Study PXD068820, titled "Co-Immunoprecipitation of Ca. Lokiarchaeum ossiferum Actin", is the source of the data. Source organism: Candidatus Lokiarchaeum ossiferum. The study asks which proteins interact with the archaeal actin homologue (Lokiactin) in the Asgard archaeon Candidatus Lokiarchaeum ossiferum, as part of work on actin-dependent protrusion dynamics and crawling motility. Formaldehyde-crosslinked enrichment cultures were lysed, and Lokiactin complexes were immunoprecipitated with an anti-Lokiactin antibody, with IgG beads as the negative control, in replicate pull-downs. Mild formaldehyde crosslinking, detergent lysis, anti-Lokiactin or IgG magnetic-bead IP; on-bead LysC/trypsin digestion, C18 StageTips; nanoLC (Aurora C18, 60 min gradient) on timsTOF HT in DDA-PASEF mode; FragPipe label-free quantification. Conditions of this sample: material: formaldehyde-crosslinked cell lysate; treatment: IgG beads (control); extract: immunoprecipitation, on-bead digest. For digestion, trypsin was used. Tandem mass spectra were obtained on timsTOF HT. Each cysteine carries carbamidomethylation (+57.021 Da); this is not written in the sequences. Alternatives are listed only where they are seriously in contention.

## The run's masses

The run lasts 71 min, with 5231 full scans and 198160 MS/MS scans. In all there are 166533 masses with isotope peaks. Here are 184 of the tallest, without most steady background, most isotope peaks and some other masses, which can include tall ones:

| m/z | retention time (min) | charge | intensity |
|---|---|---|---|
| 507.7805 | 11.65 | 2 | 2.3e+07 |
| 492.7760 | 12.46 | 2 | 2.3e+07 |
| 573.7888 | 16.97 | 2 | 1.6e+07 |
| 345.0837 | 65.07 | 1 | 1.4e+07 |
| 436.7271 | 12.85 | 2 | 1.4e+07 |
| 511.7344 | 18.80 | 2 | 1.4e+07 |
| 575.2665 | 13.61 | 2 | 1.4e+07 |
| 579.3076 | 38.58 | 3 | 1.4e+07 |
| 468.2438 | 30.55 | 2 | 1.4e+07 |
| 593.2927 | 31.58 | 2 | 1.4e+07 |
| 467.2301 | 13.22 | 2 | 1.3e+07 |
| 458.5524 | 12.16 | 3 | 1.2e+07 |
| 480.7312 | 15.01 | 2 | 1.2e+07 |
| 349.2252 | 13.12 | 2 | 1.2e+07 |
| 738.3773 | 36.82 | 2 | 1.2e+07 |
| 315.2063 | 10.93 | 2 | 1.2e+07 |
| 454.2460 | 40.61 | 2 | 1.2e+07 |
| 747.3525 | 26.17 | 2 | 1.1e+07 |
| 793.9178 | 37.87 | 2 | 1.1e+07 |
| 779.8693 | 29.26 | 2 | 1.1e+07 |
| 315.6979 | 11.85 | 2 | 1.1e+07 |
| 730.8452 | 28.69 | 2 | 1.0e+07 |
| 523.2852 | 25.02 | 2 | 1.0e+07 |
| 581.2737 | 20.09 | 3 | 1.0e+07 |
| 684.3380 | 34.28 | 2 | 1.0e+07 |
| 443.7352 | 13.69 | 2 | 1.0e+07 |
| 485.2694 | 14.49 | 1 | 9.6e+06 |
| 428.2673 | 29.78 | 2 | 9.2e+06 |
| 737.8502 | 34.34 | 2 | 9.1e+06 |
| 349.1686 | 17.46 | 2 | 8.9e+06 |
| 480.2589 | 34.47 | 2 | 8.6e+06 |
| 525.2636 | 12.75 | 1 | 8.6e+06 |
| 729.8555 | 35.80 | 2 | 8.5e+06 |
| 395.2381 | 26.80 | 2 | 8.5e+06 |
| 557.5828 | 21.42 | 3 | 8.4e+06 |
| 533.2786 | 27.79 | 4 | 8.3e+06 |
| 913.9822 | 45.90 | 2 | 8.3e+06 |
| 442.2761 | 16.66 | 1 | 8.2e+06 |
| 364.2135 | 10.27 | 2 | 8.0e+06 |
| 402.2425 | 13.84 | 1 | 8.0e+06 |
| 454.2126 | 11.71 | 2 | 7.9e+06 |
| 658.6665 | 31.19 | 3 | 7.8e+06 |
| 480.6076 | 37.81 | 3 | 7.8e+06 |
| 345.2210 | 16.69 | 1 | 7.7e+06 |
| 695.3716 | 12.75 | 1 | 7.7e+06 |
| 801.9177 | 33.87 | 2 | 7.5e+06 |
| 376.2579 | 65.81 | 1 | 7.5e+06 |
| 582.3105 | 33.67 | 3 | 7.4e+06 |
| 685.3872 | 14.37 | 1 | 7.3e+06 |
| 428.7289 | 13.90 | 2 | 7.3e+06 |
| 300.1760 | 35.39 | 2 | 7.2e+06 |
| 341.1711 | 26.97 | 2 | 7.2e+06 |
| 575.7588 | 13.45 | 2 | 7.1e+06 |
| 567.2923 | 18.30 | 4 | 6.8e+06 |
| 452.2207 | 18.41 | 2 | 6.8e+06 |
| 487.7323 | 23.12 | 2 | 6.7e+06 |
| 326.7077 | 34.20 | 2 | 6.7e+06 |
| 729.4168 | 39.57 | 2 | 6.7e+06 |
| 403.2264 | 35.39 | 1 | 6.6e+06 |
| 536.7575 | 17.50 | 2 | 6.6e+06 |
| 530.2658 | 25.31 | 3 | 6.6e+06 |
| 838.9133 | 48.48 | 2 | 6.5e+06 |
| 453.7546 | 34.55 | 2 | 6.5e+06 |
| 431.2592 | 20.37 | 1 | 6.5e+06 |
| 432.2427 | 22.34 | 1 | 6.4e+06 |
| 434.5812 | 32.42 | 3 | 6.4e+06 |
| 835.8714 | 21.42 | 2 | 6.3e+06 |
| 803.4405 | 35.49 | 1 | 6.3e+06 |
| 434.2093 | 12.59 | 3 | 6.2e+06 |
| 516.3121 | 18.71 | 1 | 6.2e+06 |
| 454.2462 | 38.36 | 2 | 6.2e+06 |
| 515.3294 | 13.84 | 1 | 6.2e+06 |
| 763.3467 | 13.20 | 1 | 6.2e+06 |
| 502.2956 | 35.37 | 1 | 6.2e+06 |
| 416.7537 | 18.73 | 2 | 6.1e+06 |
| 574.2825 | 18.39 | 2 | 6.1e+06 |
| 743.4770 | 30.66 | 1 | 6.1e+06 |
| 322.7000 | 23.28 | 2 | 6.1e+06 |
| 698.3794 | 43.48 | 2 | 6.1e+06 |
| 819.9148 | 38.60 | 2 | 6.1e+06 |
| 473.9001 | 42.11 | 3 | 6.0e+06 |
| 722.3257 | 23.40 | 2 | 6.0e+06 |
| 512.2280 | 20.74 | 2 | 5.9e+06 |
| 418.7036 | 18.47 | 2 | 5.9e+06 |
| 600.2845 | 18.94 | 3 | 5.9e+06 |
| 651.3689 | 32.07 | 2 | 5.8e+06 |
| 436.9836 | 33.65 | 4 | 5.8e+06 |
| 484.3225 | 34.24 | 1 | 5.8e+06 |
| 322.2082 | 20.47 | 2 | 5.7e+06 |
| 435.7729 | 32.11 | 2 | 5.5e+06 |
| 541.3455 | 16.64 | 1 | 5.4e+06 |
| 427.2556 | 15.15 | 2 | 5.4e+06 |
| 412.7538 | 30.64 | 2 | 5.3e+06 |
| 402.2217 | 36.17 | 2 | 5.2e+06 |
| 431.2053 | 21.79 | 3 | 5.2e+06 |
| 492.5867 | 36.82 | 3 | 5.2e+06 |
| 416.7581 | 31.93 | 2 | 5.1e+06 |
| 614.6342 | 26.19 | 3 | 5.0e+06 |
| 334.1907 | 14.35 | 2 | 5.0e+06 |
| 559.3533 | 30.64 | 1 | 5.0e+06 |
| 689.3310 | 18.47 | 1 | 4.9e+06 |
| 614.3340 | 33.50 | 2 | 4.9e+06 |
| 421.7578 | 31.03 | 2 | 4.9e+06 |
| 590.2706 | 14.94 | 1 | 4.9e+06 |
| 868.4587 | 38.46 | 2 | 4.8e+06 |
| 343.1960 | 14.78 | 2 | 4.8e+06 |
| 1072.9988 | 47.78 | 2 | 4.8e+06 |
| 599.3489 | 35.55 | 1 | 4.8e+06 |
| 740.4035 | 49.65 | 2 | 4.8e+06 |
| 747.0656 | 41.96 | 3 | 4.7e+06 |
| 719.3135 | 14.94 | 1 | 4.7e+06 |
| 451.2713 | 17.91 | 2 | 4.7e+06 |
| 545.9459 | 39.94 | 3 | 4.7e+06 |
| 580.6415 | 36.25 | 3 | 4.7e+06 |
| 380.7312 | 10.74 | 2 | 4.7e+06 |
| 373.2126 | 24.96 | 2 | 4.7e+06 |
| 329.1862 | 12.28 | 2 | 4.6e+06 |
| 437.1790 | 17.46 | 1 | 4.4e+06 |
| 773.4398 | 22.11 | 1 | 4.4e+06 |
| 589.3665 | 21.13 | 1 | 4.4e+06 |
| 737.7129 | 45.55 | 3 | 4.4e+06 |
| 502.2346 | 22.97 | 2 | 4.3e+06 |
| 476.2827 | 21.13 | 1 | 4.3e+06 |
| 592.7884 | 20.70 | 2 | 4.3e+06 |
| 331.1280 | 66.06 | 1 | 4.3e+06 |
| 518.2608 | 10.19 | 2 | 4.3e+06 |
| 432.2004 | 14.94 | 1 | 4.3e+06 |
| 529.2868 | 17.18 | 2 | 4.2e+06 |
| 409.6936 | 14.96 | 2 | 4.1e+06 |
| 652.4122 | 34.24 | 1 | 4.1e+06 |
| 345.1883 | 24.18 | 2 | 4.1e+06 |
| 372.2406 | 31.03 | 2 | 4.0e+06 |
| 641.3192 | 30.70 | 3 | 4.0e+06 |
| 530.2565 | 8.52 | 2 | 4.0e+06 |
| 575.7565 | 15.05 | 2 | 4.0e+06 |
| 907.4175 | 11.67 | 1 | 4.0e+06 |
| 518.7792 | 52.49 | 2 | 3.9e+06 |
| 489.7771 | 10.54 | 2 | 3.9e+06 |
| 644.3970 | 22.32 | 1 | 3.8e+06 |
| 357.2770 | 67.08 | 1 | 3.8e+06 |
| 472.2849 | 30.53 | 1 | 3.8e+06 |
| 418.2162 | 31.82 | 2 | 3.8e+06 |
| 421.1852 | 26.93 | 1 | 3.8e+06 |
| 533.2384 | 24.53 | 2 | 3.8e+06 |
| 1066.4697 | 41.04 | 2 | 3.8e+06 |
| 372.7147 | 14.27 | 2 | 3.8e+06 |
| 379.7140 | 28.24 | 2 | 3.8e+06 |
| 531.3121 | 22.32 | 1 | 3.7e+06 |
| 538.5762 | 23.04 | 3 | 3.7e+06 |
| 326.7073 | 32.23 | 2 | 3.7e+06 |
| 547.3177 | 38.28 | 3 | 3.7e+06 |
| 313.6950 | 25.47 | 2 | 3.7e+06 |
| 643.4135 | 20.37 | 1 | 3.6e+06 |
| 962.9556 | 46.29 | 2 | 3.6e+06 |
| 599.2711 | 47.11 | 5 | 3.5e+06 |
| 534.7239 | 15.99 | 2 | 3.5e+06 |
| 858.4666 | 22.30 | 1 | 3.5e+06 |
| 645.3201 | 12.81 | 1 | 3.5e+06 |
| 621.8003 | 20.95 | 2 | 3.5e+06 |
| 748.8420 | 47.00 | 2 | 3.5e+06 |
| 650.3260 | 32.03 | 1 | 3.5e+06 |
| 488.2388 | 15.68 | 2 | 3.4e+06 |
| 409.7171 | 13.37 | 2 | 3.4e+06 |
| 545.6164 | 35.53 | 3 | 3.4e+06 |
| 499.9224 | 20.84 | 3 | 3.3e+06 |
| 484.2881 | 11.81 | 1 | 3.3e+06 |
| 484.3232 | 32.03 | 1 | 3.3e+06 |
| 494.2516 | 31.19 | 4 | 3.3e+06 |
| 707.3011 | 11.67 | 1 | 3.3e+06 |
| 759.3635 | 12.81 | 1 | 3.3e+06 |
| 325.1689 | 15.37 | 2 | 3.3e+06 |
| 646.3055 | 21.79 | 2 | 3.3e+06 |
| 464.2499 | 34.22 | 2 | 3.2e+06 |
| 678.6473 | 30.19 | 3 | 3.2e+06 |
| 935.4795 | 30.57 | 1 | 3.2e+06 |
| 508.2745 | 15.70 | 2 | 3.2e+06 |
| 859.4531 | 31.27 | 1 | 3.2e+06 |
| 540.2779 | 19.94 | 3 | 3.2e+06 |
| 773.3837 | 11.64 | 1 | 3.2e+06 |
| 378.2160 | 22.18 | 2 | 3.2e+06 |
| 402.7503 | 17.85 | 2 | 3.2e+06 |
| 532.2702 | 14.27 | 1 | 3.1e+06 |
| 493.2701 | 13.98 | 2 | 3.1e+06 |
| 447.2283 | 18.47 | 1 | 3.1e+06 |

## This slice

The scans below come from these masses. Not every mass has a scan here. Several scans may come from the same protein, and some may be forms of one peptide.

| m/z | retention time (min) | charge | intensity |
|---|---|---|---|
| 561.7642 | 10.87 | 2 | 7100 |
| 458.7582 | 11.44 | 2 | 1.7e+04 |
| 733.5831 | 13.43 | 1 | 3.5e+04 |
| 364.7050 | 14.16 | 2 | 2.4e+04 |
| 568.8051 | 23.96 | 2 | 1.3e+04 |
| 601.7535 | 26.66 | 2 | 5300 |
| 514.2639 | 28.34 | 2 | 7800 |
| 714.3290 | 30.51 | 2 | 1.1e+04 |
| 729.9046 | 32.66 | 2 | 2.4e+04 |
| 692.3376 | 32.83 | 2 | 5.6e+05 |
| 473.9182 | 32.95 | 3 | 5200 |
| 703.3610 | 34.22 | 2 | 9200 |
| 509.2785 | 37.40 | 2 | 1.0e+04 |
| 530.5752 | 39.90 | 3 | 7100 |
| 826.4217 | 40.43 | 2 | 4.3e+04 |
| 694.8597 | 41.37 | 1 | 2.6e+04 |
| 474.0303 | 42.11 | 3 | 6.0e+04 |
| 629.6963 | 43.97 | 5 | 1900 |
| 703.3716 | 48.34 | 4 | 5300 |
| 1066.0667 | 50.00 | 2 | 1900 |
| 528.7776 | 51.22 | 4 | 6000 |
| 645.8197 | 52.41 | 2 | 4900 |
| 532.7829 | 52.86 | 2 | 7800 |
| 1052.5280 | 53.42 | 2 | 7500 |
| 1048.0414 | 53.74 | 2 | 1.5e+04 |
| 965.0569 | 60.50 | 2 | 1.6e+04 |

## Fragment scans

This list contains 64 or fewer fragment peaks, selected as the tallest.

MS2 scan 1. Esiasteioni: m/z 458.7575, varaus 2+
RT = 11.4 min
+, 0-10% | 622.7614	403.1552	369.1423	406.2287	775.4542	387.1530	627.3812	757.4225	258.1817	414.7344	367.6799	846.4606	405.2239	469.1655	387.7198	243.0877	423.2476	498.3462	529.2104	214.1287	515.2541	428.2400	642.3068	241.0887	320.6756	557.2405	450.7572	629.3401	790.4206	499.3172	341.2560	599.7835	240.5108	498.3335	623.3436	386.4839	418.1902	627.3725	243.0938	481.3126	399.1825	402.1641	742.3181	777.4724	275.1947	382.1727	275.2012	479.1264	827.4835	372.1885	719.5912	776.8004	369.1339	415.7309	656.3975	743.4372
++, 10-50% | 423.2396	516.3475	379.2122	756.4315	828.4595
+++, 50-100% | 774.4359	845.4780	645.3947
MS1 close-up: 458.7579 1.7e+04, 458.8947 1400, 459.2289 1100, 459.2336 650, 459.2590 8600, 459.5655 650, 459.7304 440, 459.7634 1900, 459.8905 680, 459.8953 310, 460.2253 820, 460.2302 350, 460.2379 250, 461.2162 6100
Labelled peaks: y4 516.3475; y5 645.3947; y6 774.4359; y6^2+ 387.7198; y7 845.4780; y7^2+ 423.2396; b6 642.3068; y2-NH3 258.1817; y4-NH3 499.3172; y5-H2O 627.3812; y6-H2O 756.4315; y6-NH3 757.4225; y6-NH3^2+ 379.2122; y7-NH3 828.4595; y7-NH3^2+ 414.7344; internal EEQ-H2O 369.1423; internal EEQ 387.1530
Peptide: AAEEQLKK
Conf.: secure
From: ornithine aminotransferase (NEF87_004673, A0ABY6HXY3)

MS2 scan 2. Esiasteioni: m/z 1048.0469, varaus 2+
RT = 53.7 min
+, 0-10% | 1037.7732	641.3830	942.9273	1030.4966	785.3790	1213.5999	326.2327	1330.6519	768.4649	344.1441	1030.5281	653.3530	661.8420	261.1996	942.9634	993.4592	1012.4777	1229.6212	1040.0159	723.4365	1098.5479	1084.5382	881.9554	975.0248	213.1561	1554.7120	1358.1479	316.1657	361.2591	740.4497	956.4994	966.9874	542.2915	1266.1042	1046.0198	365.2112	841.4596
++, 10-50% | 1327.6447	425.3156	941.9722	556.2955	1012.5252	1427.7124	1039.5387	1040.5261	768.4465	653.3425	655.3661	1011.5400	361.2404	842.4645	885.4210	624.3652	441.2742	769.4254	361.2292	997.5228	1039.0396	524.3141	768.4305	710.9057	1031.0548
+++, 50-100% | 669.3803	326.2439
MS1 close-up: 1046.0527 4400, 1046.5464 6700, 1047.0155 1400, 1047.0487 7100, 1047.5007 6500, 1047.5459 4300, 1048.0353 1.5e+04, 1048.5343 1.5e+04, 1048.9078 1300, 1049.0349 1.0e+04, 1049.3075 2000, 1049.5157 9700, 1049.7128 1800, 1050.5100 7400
Labelled peaks: y3 361.2404; y4 524.3141; y5 653.3530; y9 1011.5400; y10 1098.5479; y11 1213.5999; y12 1327.6447; y16^2+ 885.4210; y17^2+ 941.9722; b2 213.1561; b3 326.2439; b4 425.3156; b6 669.3803; b7 768.4465; b9 997.5228; b10 1084.5382; a6 641.3830; prec-H2O^2+ 1039.0396; prec-NH3^2+ 1039.5387; internal VDE 344.1441; internal LLVD 441.2742
Peptide: VLLVDEVNDSGSTLEYTLK
Conf.: secure
From: Xanthine phosphoribosyltransferase (NEF87_002269, A0ABY6HR51)

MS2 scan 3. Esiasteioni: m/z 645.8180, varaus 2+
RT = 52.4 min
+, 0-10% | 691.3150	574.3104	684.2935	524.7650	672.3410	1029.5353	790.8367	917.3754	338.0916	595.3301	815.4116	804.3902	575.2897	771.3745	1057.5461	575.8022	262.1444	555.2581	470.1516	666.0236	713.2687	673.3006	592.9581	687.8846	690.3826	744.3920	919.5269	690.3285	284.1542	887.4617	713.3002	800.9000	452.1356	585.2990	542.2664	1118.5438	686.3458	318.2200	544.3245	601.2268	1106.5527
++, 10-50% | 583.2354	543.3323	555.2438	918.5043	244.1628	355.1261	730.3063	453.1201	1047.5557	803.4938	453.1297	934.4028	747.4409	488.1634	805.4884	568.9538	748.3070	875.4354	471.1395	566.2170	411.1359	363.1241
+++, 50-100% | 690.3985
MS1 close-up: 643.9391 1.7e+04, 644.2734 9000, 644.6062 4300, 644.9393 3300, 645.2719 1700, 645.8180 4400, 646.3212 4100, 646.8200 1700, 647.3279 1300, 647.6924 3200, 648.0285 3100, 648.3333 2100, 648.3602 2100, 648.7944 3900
Labelled peaks: y2 244.1628; y4 543.3323; y5 690.3985; y6 803.4938; y7 918.5043; y8 1047.5557; b4 488.1634; b6 748.3070; b7 934.4028; y8-H2O 1029.5353; b3-H2O 355.1261; b4-H2O 470.1516; b4-NH3 471.1395; b5-H2O 583.2354; b6-H2O 730.3063; b7-NH3 917.3754
Peptide: ENEDIFWIPK
Conf.: secure
From: Isoleucine--tRNA ligase (NEF87_004628, A0ABY6HXU0)

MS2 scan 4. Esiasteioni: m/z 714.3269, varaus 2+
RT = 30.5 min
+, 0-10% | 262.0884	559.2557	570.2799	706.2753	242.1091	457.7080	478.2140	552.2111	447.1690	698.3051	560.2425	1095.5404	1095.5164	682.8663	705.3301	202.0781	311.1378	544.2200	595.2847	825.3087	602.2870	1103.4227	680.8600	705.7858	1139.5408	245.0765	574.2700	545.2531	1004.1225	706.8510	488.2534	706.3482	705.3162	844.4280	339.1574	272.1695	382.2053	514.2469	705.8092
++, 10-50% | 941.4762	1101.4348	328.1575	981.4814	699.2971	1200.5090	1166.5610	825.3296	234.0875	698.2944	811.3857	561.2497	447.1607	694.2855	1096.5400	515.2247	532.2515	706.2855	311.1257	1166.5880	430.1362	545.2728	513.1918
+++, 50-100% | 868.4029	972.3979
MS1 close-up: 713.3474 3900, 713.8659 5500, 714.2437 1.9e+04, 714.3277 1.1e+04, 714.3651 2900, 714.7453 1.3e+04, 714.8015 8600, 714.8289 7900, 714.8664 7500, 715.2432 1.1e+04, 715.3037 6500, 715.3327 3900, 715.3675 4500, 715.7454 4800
Labelled peaks: y6 698.2944; y7 811.3857; y8 868.4029; y9 981.4814; y10 1095.5404; y11 1166.5610; b2 262.0884; b4 447.1690; b5 560.2425; b4-NH3 430.1362; a2 234.0875; a5 532.2515; prec-H2O^2+ 705.3162; prec-NH3^2+ 705.8092
Peptide: TCANLGIDEGYSK
Conf.: secure
From: Glutamate dehydrogenase (NEF87_004430, A0ABY6HX83)

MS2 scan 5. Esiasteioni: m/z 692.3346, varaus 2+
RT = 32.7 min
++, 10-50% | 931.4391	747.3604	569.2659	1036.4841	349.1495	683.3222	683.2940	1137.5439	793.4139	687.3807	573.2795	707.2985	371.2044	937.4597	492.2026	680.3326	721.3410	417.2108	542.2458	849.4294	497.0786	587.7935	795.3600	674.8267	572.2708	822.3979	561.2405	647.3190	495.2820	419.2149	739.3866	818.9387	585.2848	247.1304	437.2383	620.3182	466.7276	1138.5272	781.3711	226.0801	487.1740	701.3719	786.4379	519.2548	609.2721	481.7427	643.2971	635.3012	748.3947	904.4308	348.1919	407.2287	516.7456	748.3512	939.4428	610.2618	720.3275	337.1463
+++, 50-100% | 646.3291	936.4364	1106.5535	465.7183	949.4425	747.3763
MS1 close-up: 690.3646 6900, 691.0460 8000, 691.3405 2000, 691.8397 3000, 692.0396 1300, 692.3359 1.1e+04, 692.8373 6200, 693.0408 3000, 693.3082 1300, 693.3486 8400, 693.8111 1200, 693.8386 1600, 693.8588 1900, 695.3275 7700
Labelled peaks: y6 721.3410; y7 849.4294; y8 936.4364; y10 1106.5535; y11^2+ 635.3012; b3 349.1495; prec-H2O^2+ 683.3222
Peptide: NYAVSQIDTMNK
Conf.: secure
From: Isoleucine--tRNA ligase (NEF87_004628, A0ABY6HXU0)

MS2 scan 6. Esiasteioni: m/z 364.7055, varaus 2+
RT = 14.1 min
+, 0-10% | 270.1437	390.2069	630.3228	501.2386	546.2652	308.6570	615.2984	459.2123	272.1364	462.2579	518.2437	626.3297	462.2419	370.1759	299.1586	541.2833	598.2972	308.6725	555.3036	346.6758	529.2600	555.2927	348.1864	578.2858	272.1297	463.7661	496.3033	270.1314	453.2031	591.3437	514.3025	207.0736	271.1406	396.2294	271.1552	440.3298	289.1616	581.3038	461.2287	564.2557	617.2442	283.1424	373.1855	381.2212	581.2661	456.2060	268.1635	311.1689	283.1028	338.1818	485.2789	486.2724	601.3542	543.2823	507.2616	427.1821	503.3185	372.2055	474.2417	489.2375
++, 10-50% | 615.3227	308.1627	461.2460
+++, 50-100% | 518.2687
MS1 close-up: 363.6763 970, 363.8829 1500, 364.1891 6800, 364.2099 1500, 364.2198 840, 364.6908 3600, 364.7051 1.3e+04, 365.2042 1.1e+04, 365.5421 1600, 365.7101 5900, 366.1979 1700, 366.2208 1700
Labelled peaks: y2 289.1616; y3 390.2069; y4 461.2460; y5 518.2687; y6 615.3227; y6^2+ 308.1627; b3 268.1635; y2-NH3 272.1364; y3-H2O 372.2055; y3-NH3 373.1855; y5-NH3 501.2386; y6-NH3 598.2972; y6-H2O^2+ 299.1586
Peptide: IPGATNR
Conf.: secure
From: Antithrombin-III (SERPINC1, P41361, Bos taurus), a common contaminant

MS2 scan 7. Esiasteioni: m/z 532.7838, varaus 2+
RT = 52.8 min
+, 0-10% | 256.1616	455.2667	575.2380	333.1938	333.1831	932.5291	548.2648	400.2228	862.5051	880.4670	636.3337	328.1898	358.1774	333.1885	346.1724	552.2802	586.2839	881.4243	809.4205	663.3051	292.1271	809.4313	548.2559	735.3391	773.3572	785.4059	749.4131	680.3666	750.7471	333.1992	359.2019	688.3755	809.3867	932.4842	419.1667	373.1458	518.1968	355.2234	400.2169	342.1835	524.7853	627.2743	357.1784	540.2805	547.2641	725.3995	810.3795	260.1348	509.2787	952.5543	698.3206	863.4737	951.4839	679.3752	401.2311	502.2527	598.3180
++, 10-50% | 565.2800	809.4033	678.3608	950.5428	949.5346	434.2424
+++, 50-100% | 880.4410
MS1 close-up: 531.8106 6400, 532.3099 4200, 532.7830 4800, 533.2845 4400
Labelled peaks: y2 333.1938; y3 434.2424; y4 565.2800; y5 678.3608; y6 809.4033; y7 880.4410; b3 256.1616; y4-H2O 547.2641; y4-NH3 548.2559
Peptide: ALAMLMTWK
Conf.: secure
From: Glutamate dehydrogenase (NEF87_004430, A0ABY6HX83)

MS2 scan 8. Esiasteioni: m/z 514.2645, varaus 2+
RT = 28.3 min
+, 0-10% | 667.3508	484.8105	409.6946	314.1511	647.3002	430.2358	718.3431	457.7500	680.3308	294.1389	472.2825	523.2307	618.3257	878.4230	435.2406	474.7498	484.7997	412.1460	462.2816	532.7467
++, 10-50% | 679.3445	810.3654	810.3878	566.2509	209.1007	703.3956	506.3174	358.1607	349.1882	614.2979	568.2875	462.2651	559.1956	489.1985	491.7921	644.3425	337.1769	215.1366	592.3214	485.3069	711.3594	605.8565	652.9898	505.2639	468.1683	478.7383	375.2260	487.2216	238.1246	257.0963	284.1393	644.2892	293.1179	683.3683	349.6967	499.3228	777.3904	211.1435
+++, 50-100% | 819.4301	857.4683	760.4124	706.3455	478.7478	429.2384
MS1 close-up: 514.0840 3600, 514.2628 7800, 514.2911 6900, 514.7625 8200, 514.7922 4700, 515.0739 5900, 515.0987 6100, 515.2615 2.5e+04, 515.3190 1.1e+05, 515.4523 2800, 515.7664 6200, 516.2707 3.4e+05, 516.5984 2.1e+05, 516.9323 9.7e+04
Labelled peaks: y3 349.1882; y4 462.2816; y6 706.3455; y7 819.4301; y8^2+ 478.7478; b2 209.1007; b5 566.2509; b6 679.3445; b7 810.3878; prec-H2O^2+ 505.2639; internal LDE 358.1607; internal DELM 489.1985
Peptide: AHLDELMAK
Conf.: secure
From: Chromosome partition protein Smc (NEF87_000731, A0ABY6HPH9)

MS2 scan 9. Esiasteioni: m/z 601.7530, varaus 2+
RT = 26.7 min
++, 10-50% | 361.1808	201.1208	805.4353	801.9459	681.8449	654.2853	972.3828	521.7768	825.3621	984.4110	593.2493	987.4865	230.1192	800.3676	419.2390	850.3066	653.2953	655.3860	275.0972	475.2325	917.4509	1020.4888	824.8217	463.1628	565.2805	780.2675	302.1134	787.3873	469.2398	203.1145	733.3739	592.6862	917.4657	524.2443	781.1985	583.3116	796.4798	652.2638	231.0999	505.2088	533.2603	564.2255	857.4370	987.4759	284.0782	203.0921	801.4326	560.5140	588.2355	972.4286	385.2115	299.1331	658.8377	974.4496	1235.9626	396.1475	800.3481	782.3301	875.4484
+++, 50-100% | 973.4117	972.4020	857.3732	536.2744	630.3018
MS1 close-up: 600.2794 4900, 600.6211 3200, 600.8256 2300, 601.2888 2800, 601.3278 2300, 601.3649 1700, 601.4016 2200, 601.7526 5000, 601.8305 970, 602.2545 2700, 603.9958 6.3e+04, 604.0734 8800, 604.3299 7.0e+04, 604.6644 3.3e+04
Labelled peaks: y3 361.1808; y4 524.2443; y5 653.2953; y6 800.3481; y7 857.3732; y8 972.4020; b2 231.0999; y8 13C 973.4117
Peptide: TEDGFEYGER
Conf.: secure
From: Isoleucine--tRNA ligase (NEF87_004628, A0ABY6HXU0)

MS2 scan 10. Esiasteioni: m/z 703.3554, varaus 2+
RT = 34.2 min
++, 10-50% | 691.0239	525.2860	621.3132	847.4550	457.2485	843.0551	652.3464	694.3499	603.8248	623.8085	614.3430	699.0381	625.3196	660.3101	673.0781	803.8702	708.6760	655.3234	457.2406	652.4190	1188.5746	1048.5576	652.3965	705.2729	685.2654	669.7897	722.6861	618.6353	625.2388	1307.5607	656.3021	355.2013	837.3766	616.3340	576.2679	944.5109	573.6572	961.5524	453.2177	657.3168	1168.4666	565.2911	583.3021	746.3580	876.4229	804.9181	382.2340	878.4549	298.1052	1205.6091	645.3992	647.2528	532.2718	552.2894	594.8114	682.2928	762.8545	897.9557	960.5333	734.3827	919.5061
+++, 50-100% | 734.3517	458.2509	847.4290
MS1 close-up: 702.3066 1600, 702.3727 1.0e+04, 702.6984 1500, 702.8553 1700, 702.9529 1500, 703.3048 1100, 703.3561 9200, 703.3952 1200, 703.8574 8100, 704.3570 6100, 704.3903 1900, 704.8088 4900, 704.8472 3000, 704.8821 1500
Labelled peaks: y4 457.2485; y6 734.3517; y7 847.4550; y8 960.5333; y11 1205.6091; y11-NH3 1188.5746; y11-NH3^2+ 594.8114; prec-H2O^2+ 694.3499
Peptide: AETGSLINYPNAR
Conf.: probable
From: Glutamate dehydrogenase (NEF87_004430, A0ABY6HX83)

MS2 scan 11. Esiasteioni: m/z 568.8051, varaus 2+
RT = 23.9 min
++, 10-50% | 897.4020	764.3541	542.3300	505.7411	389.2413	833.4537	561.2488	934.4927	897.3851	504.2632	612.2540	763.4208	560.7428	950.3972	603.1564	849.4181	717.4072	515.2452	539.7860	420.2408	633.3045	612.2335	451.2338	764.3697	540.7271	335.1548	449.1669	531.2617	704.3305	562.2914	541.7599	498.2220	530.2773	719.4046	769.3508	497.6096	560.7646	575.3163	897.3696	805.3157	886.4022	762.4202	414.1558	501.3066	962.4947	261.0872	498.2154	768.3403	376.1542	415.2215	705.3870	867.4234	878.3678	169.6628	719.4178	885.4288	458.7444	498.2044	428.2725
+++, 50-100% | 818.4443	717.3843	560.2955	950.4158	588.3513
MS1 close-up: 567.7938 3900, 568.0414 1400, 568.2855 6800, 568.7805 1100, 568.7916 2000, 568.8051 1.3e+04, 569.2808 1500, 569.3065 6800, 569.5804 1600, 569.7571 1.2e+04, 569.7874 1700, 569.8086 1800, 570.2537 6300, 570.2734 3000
Labelled peaks: y5 575.3163; y7 867.4234; b4 562.2914; b7 849.4181; b8 962.4947; prec-NH3^2+ 560.2955
Peptide: RIYEAESLR
Conf.: probable
From: Glutamate dehydrogenase (NEF87_004430, A0ABY6HX83)

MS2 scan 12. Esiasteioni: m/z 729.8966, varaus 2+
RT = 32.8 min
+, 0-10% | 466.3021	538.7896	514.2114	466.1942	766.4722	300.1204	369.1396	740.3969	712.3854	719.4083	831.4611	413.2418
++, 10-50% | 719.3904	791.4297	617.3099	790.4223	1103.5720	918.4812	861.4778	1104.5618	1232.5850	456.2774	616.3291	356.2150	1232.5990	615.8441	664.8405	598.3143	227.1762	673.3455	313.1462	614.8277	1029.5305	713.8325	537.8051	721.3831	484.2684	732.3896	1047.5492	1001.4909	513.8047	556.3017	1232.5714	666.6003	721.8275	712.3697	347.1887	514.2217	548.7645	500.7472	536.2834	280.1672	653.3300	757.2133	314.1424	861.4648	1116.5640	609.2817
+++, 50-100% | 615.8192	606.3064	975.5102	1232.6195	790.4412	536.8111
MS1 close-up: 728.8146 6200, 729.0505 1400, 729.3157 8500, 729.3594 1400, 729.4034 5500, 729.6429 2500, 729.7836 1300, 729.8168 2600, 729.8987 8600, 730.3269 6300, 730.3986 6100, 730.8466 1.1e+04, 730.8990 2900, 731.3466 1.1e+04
Labelled peaks: y3 347.1887; y6 606.3064; y7 719.3904; y8 790.4223; y9 861.4648; y10 975.5102; y12 1103.5720; y13 1232.6195; y14^2+ 673.3455; b2 227.1762; b3 356.2150; b4 413.2418; b5 484.2684; b6 598.3143; b8 740.3969; y11-NH3 1029.5305; y14-NH3^2+ 664.8405; a5 456.2774; prec-NH3^2+ 721.3831; internal GANA 314.1424
Peptide: IIEGANAAITSAAEK
Conf.: secure
From: Glutamate dehydrogenase (NEF87_004430, A0ABY6HX83)

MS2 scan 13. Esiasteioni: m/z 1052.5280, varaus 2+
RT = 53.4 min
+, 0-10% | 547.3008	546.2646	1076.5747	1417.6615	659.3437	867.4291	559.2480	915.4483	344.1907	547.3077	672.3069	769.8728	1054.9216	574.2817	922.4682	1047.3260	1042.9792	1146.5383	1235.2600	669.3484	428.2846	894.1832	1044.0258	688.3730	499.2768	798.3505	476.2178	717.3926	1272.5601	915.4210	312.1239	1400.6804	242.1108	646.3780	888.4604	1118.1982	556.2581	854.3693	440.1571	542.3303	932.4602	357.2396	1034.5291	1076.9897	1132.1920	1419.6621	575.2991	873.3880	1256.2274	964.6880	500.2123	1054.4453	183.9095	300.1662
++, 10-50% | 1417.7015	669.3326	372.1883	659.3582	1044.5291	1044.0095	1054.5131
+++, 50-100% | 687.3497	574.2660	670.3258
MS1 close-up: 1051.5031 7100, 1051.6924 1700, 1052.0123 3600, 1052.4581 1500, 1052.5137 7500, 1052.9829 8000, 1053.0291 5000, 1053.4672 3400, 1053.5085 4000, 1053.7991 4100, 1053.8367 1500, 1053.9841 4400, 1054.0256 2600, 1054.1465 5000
Labelled peaks: y5 547.3077; y6 646.3780; y14 1417.7015; b4 372.1883; b6 574.2660; b7 687.3497; b9 915.4483; y14-NH3 1400.6804; b6-H2O 556.2581; b7-NH3 670.3258; a4 344.1907; a7 659.3582; prec-NH3^2+ 1044.0095
Peptide: NSGIMALPMNTGAEAVETGLK
Conf.: probable
From: ornithine aminotransferase (NEF87_004673, A0ABY6HXY3)

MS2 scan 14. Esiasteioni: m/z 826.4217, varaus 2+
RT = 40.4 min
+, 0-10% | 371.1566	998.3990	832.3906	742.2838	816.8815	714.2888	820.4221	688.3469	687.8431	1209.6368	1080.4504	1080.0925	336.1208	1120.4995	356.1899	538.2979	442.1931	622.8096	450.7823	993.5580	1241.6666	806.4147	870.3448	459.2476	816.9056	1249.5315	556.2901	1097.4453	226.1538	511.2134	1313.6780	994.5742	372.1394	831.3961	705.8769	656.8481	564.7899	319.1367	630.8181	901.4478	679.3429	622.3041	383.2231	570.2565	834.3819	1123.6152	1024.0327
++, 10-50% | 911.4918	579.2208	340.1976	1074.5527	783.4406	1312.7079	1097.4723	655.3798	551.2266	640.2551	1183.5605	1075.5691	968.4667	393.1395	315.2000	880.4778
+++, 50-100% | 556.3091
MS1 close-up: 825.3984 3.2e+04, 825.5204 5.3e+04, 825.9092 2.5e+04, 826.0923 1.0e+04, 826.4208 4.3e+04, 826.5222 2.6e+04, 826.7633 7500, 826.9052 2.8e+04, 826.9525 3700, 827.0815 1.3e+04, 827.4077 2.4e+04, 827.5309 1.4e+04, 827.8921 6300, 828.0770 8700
Labelled peaks: y8 968.4667; y10 1183.5605; b4 356.1899; b6 556.3091; b6-H2O 538.2979; b9-NH3 901.4478
Peptide: GGQIISQYATLDETR
Conf.: probable
From: Glutamate dehydrogenase (NEF87_004430, A0ABY6HX83)

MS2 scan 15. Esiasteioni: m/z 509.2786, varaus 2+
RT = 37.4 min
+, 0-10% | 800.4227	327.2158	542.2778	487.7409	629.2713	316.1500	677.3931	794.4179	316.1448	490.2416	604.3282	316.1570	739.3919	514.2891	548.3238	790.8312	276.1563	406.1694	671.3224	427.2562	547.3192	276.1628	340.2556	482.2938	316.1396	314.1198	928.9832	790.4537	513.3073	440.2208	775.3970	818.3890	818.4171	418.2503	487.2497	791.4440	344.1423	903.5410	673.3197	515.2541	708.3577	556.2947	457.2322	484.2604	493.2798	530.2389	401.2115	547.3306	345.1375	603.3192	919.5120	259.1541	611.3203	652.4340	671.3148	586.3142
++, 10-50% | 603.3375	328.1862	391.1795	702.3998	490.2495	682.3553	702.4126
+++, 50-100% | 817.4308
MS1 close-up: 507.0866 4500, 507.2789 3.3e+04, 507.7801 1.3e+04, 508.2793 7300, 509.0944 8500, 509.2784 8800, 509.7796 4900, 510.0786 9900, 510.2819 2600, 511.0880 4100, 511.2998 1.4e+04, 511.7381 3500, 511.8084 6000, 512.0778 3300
Labelled peaks: y2 276.1563; y3 391.1795; y4 490.2495; y5 603.3375; y6 702.3998; y7 817.4308; b3 316.1500; y5-NH3 586.3142; internal LDV 328.1862; internal VDE 344.1423; internal DVLV 427.2562; internal LVDE 457.2322
Peptide: SLDVLVDEK
Conf.: secure
From: ornithine aminotransferase (NEF87_004673, A0ABY6HXY3)

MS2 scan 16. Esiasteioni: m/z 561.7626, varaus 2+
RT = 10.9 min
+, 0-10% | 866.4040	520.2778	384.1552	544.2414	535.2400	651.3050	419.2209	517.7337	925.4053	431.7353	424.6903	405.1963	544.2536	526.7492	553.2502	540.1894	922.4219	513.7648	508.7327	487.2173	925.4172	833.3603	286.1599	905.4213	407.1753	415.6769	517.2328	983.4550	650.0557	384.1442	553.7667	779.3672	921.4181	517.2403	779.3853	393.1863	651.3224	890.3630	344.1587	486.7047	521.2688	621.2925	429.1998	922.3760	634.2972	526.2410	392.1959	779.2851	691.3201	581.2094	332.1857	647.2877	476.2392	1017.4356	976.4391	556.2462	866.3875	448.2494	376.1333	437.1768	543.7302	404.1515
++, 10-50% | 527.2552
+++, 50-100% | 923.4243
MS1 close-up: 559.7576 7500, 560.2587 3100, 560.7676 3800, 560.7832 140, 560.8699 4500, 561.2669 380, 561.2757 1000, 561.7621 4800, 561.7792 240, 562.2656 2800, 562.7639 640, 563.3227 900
Labelled peaks: y4 419.2209; y5 520.2778; y6 651.3050; y7 779.3672; y8 866.4040; y9 923.4243; y10^2+ 526.2410; b4 344.1587; y6-NH3 634.2972; y9-H2O 905.4213; y10-H2O^2+ 517.2403; y10-NH3^2+ 517.7337; prec-NH3^2+ 553.2502
Peptide: AQGSQMTSGQK
Conf.: secure
From: Uncharacterized protein (NEF87_002918, A0ABY6HSZ6)

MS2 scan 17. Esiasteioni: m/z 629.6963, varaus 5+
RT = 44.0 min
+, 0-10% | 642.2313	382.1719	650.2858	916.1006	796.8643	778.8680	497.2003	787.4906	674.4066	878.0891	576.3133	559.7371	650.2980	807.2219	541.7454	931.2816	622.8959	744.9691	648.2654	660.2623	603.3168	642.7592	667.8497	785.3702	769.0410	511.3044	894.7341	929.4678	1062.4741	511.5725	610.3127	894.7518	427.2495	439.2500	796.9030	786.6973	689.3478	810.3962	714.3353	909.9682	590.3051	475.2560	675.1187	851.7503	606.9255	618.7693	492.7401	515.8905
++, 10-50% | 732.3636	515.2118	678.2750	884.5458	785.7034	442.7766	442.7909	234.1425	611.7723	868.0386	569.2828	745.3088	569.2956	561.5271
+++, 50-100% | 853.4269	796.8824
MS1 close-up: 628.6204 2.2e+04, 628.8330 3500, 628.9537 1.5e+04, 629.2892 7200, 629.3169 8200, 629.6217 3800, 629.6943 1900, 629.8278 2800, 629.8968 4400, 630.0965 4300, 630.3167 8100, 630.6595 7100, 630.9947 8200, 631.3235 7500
Labelled peaks: y2 234.1425; y6 674.4066; y7 787.4906; y8 884.5458; y8^2+ 442.7766; y9^2+ 511.3044; y15^3+ 576.3133; y20^3+ 785.3702; b5 515.2118; b6 678.2750; b4-H2O 382.1719; b5-H2O 497.2003; b6-H2O 660.2623; y20^3+ 13C 785.7034
Peptide: PSSQDYIDMDHEYGAHNYHPLEVVISK
Conf.: probable
From: ornithine aminotransferase (NEF87_004673, A0ABY6HXY3)

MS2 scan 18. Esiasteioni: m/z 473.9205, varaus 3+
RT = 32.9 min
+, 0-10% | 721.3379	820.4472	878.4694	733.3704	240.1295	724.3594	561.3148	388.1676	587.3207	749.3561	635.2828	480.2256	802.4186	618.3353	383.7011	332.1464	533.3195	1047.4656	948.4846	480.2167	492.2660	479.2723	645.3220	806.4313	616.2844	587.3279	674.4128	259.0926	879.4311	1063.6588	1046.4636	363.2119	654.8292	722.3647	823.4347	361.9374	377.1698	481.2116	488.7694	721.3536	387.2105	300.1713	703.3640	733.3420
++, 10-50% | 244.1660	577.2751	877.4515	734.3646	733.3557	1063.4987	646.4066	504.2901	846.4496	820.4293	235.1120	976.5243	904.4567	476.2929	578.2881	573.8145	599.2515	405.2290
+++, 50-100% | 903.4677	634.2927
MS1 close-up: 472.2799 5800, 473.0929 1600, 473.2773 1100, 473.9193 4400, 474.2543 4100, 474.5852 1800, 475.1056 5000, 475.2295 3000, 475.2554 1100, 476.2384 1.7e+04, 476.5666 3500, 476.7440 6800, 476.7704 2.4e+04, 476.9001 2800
Labelled peaks: y2 244.1660; y7 820.4293; y8 877.4515; y9 976.5243; y9^2+ 488.7694; y11^2+ 573.8145; y7-H2O 802.4186; y12-NH3^2+ 645.3220
Peptide: LCGIVGPHINDPK
Conf.: probable
From: ornithine aminotransferase (NEF87_004673, A0ABY6HXY3)

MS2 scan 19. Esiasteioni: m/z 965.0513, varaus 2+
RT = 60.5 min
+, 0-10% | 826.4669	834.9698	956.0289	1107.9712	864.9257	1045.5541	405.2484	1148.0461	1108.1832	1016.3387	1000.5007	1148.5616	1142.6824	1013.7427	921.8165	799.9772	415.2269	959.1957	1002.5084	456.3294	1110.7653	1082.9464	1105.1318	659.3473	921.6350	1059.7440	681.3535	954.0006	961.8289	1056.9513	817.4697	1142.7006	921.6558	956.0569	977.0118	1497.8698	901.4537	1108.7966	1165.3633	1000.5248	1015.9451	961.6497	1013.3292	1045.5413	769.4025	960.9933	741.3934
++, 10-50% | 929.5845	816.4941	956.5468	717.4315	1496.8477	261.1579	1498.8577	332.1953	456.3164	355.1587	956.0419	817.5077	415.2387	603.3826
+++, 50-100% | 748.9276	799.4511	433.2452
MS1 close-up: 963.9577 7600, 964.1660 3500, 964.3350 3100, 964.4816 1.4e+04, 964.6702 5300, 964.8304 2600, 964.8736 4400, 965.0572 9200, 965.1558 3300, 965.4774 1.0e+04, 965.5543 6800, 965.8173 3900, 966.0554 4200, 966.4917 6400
Labelled peaks: y4 456.3164; y5 603.3826; y6 717.4315; y7 816.4941; y8 929.5845; y10 1142.7006; y13 1496.8477; y13^2+ 748.9276; y14^2+ 799.4511; y15^2+ 834.9698; b2 261.1579; b3 332.1953; b4 433.2452; b6 659.3473; b8 901.4537; b9 1000.5007; y15-NH3^2+ 826.4669; b4-H2O 415.2387; b7-H2O 769.4025; a4 405.2484; prec-H2O^2+ 956.0419; prec-NH3^2+ 956.5468; internal PEQ 355.1587; internal PEQNVI 681.3535
Peptide: FLATPEQNVIVNFPVIK
Conf.: secure
From: Glutamate dehydrogenase (NEF87_004430, A0ABY6HX83)

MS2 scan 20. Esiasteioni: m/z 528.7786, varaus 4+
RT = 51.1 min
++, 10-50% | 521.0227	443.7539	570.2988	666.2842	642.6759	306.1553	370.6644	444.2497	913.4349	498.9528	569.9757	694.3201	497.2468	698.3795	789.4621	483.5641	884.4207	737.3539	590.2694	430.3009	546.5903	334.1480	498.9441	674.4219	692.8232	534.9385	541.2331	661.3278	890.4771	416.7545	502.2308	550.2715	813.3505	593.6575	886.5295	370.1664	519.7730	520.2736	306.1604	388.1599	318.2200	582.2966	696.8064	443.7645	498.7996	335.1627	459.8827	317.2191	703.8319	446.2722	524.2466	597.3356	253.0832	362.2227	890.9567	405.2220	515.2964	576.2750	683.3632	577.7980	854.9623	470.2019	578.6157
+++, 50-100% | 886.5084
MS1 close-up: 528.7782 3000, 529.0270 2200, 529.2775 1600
Labelled peaks: y3 317.2191; y4 430.3009; y6 674.4219; y7 789.4621; y8 886.5084; y8^2+ 443.7539; y15^3+ 569.9757; y16^3+ 593.6575; y17^3+ 642.6759; y9-H2O^2+ 498.7996; b9-NH3^2+ 541.2331; a2 306.1604; internal PDMLL 570.2988
Peptide: WFAVDHENVKPDMLLLGK
Conf.: probable
From: ornithine aminotransferase (NEF87_004673, A0ABY6HXY3)

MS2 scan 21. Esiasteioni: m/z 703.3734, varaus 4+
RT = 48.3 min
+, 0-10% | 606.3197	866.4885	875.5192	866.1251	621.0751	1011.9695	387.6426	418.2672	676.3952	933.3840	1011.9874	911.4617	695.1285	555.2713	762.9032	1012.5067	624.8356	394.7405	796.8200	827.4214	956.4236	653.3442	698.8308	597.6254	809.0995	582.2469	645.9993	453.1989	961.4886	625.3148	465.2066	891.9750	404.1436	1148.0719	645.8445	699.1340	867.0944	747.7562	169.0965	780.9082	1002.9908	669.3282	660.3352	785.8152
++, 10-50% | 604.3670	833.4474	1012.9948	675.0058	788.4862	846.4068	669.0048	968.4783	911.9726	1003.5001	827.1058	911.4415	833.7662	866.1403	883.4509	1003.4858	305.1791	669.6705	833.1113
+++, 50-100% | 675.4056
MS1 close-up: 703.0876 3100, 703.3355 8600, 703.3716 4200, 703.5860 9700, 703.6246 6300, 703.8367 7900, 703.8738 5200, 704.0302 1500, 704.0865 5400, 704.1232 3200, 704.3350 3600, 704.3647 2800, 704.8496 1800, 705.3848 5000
Labelled peaks: y3 305.1791; y4 418.2672; y6 604.3670; y7 675.4056; y8 788.4862; y8^2+ 394.7405; y9 875.5192; y26^3+ 833.1113; y27^3+ 866.1251; b16^2+ 780.9082; b19^2+ 911.4617; b20^2+ 968.4783; b20^3+ 645.9993; b21^2+ 1011.9874; b21^3+ 675.0058; b21-H2O^2+ 1002.9908; b21-NH3^2+ 1003.4858; y26^3+ 13C 833.4474; b21-H2O^2+ 13C 1003.5001
Peptide: DVVGPDVIKPGTHGSTFGGNSLASVIASK
Conf.: probable
From: ornithine aminotransferase (NEF87_004673, A0ABY6HXY3)

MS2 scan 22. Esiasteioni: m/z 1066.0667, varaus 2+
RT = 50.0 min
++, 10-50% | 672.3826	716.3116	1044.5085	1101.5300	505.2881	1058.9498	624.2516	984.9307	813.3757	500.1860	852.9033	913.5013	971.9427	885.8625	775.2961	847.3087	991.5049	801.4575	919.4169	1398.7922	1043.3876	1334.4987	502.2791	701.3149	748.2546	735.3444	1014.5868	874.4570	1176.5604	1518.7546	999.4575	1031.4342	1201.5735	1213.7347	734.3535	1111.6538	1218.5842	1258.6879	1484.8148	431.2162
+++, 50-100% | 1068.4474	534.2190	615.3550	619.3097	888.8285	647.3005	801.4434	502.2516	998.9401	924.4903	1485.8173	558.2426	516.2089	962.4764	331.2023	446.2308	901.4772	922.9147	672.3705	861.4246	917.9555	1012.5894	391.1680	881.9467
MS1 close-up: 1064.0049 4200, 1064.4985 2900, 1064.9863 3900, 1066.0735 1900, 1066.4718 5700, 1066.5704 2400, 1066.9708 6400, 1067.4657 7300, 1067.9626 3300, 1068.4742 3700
Labelled peaks: y3 331.2023; y5 502.2791; y6 615.3550; y7 672.3826; y10 1012.5894; y11 1111.6538; y15 1484.8148; b4 534.2190; b5 647.3005; b8 919.4169; b11 1218.5842; b4-H2O 516.2089; b6-H2O 716.3116; b10-H2O 1101.5300; b11-NH3 1201.5735; a5 619.3097
Peptide: EFQEISGQTVVIQGIGNVGR
Conf.: secure
From: Glutamate dehydrogenase (NEF87_004430, A0ABY6HX83)

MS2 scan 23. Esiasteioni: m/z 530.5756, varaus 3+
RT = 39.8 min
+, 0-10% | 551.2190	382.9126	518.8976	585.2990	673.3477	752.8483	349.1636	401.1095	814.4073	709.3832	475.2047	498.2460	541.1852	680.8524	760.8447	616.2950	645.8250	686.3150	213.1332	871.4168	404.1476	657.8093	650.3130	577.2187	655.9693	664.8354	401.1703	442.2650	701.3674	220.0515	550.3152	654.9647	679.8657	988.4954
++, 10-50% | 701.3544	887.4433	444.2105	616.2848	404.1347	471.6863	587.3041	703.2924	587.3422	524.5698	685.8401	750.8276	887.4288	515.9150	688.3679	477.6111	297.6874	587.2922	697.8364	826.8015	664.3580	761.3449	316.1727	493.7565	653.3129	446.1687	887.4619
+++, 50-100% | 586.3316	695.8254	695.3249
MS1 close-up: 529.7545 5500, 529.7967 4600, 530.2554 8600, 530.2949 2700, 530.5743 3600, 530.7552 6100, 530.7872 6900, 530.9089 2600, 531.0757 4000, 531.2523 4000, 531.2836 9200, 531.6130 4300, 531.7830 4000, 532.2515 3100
Labelled peaks: y5 586.3316; y6 701.3544; y7 887.4433; y8^2+ 493.7565; y11^2+ 695.3249; b6 703.2924; y10-H2O^2+ 657.8093; y11-H2O^2+ 686.3150; y12-H2O^2+ 750.8276; prec-H2O^3+ 524.5698; y11^2+ 13C 695.8254
Peptide: AEGCWVWDPEGRK
Conf.: probable
From: ornithine aminotransferase (NEF87_004673, A0ABY6HXY3)

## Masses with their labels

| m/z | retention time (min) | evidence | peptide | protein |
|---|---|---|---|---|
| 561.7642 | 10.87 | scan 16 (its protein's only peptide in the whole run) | AQGSQMTSGQK | Uncharacterized protein (A0ABY6HSZ6) (rests on one peptide) |
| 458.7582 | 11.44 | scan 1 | AAEEQLKK | ornithine aminotransferase (A0ABY6HXY3) |
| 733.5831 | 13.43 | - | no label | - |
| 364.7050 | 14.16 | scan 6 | IPGATNR | SERPINC1 of Bos taurus, a contaminant |
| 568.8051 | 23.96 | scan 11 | RIYEAESLR | Glutamate dehydrogenase (A0ABY6HX83) |
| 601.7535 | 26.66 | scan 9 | TEDGFEYGER | Isoleucine--tRNA ligase (A0ABY6HXU0) |
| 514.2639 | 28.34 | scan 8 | AHLDELMAK | Chromosome partition protein Smc (A0ABY6HPH9) |
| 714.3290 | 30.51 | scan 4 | TCANLGIDEGYSK | Glutamate dehydrogenase (A0ABY6HX83) |
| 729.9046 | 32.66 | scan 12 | IIEGANAAITSAAEK | Glutamate dehydrogenase (A0ABY6HX83) |
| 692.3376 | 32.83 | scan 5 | NYAVSQIDTMNK | Isoleucine--tRNA ligase (A0ABY6HXU0) |
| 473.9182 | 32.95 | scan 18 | LCGIVGPHINDPK | ornithine aminotransferase (A0ABY6HXY3) |
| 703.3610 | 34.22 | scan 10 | AETGSLINYPNAR | Glutamate dehydrogenase (A0ABY6HX83) |
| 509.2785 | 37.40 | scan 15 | SLDVLVDEK | ornithine aminotransferase (A0ABY6HXY3) |
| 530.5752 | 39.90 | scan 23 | AEGCWVWDPEGRK | ornithine aminotransferase (A0ABY6HXY3) |
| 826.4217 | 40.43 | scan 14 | GGQIISQYATLDETR | Glutamate dehydrogenase (A0ABY6HX83) |
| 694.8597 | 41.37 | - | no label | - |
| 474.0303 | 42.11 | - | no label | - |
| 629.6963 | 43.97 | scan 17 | PSSQDYIDMDHEYGAHNYHPLEVVISK | ornithine aminotransferase (A0ABY6HXY3) |
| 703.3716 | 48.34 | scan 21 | DVVGPDVIKPGTHGSTFGGNSLASVIASK | ornithine aminotransferase (A0ABY6HXY3) |
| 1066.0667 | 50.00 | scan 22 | EFQEISGQTVVIQGIGNVGR | Glutamate dehydrogenase (A0ABY6HX83) |
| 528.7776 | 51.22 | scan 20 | WFAVDHENVKPDMLLLGK | ornithine aminotransferase (A0ABY6HXY3) |
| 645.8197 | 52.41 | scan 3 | ENEDIFWIPK | Isoleucine--tRNA ligase (A0ABY6HXU0) |
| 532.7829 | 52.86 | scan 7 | ALAMLMTWK | Glutamate dehydrogenase (A0ABY6HX83) |
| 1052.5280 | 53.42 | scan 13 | NSGIMALPMNTGAEAVETGLK | ornithine aminotransferase (A0ABY6HXY3) |
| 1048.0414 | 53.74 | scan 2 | VLLVDEVNDSGSTLEYTLK | Xanthine phosphoribosyltransferase (A0ABY6HR51) |
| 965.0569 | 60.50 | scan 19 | FLATPEQNVIVNFPVIK | Glutamate dehydrogenase (A0ABY6HX83) |

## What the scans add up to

- Scans 1, 13, 15, 17, 18, 20, 21 and 23: 8 peptides of ornithine aminotransferase (NEF87_004673, A0ABY6HXY3). These scans cover residues 2-41, 64-71, 91-124, 254-271 and 288-325 of its 419 residues.
- Scans 3, 5 and 9: 3 peptides of Isoleucine--tRNA ligase (NEF87_004628, A0ABY6HXU0). These scans cover residues 120-131, 272-281 and 435-444 of its 1087 residues.
- Scans 4, 7, 10, 11, 12, 14, 19 and 22: 8 peptides of Glutamate dehydrogenase (NEF87_004430, A0ABY6HX83). These scans cover residues 15-44, 68-91, 202-221, 260-272, 309-323 and 401-409 of its 413 residues.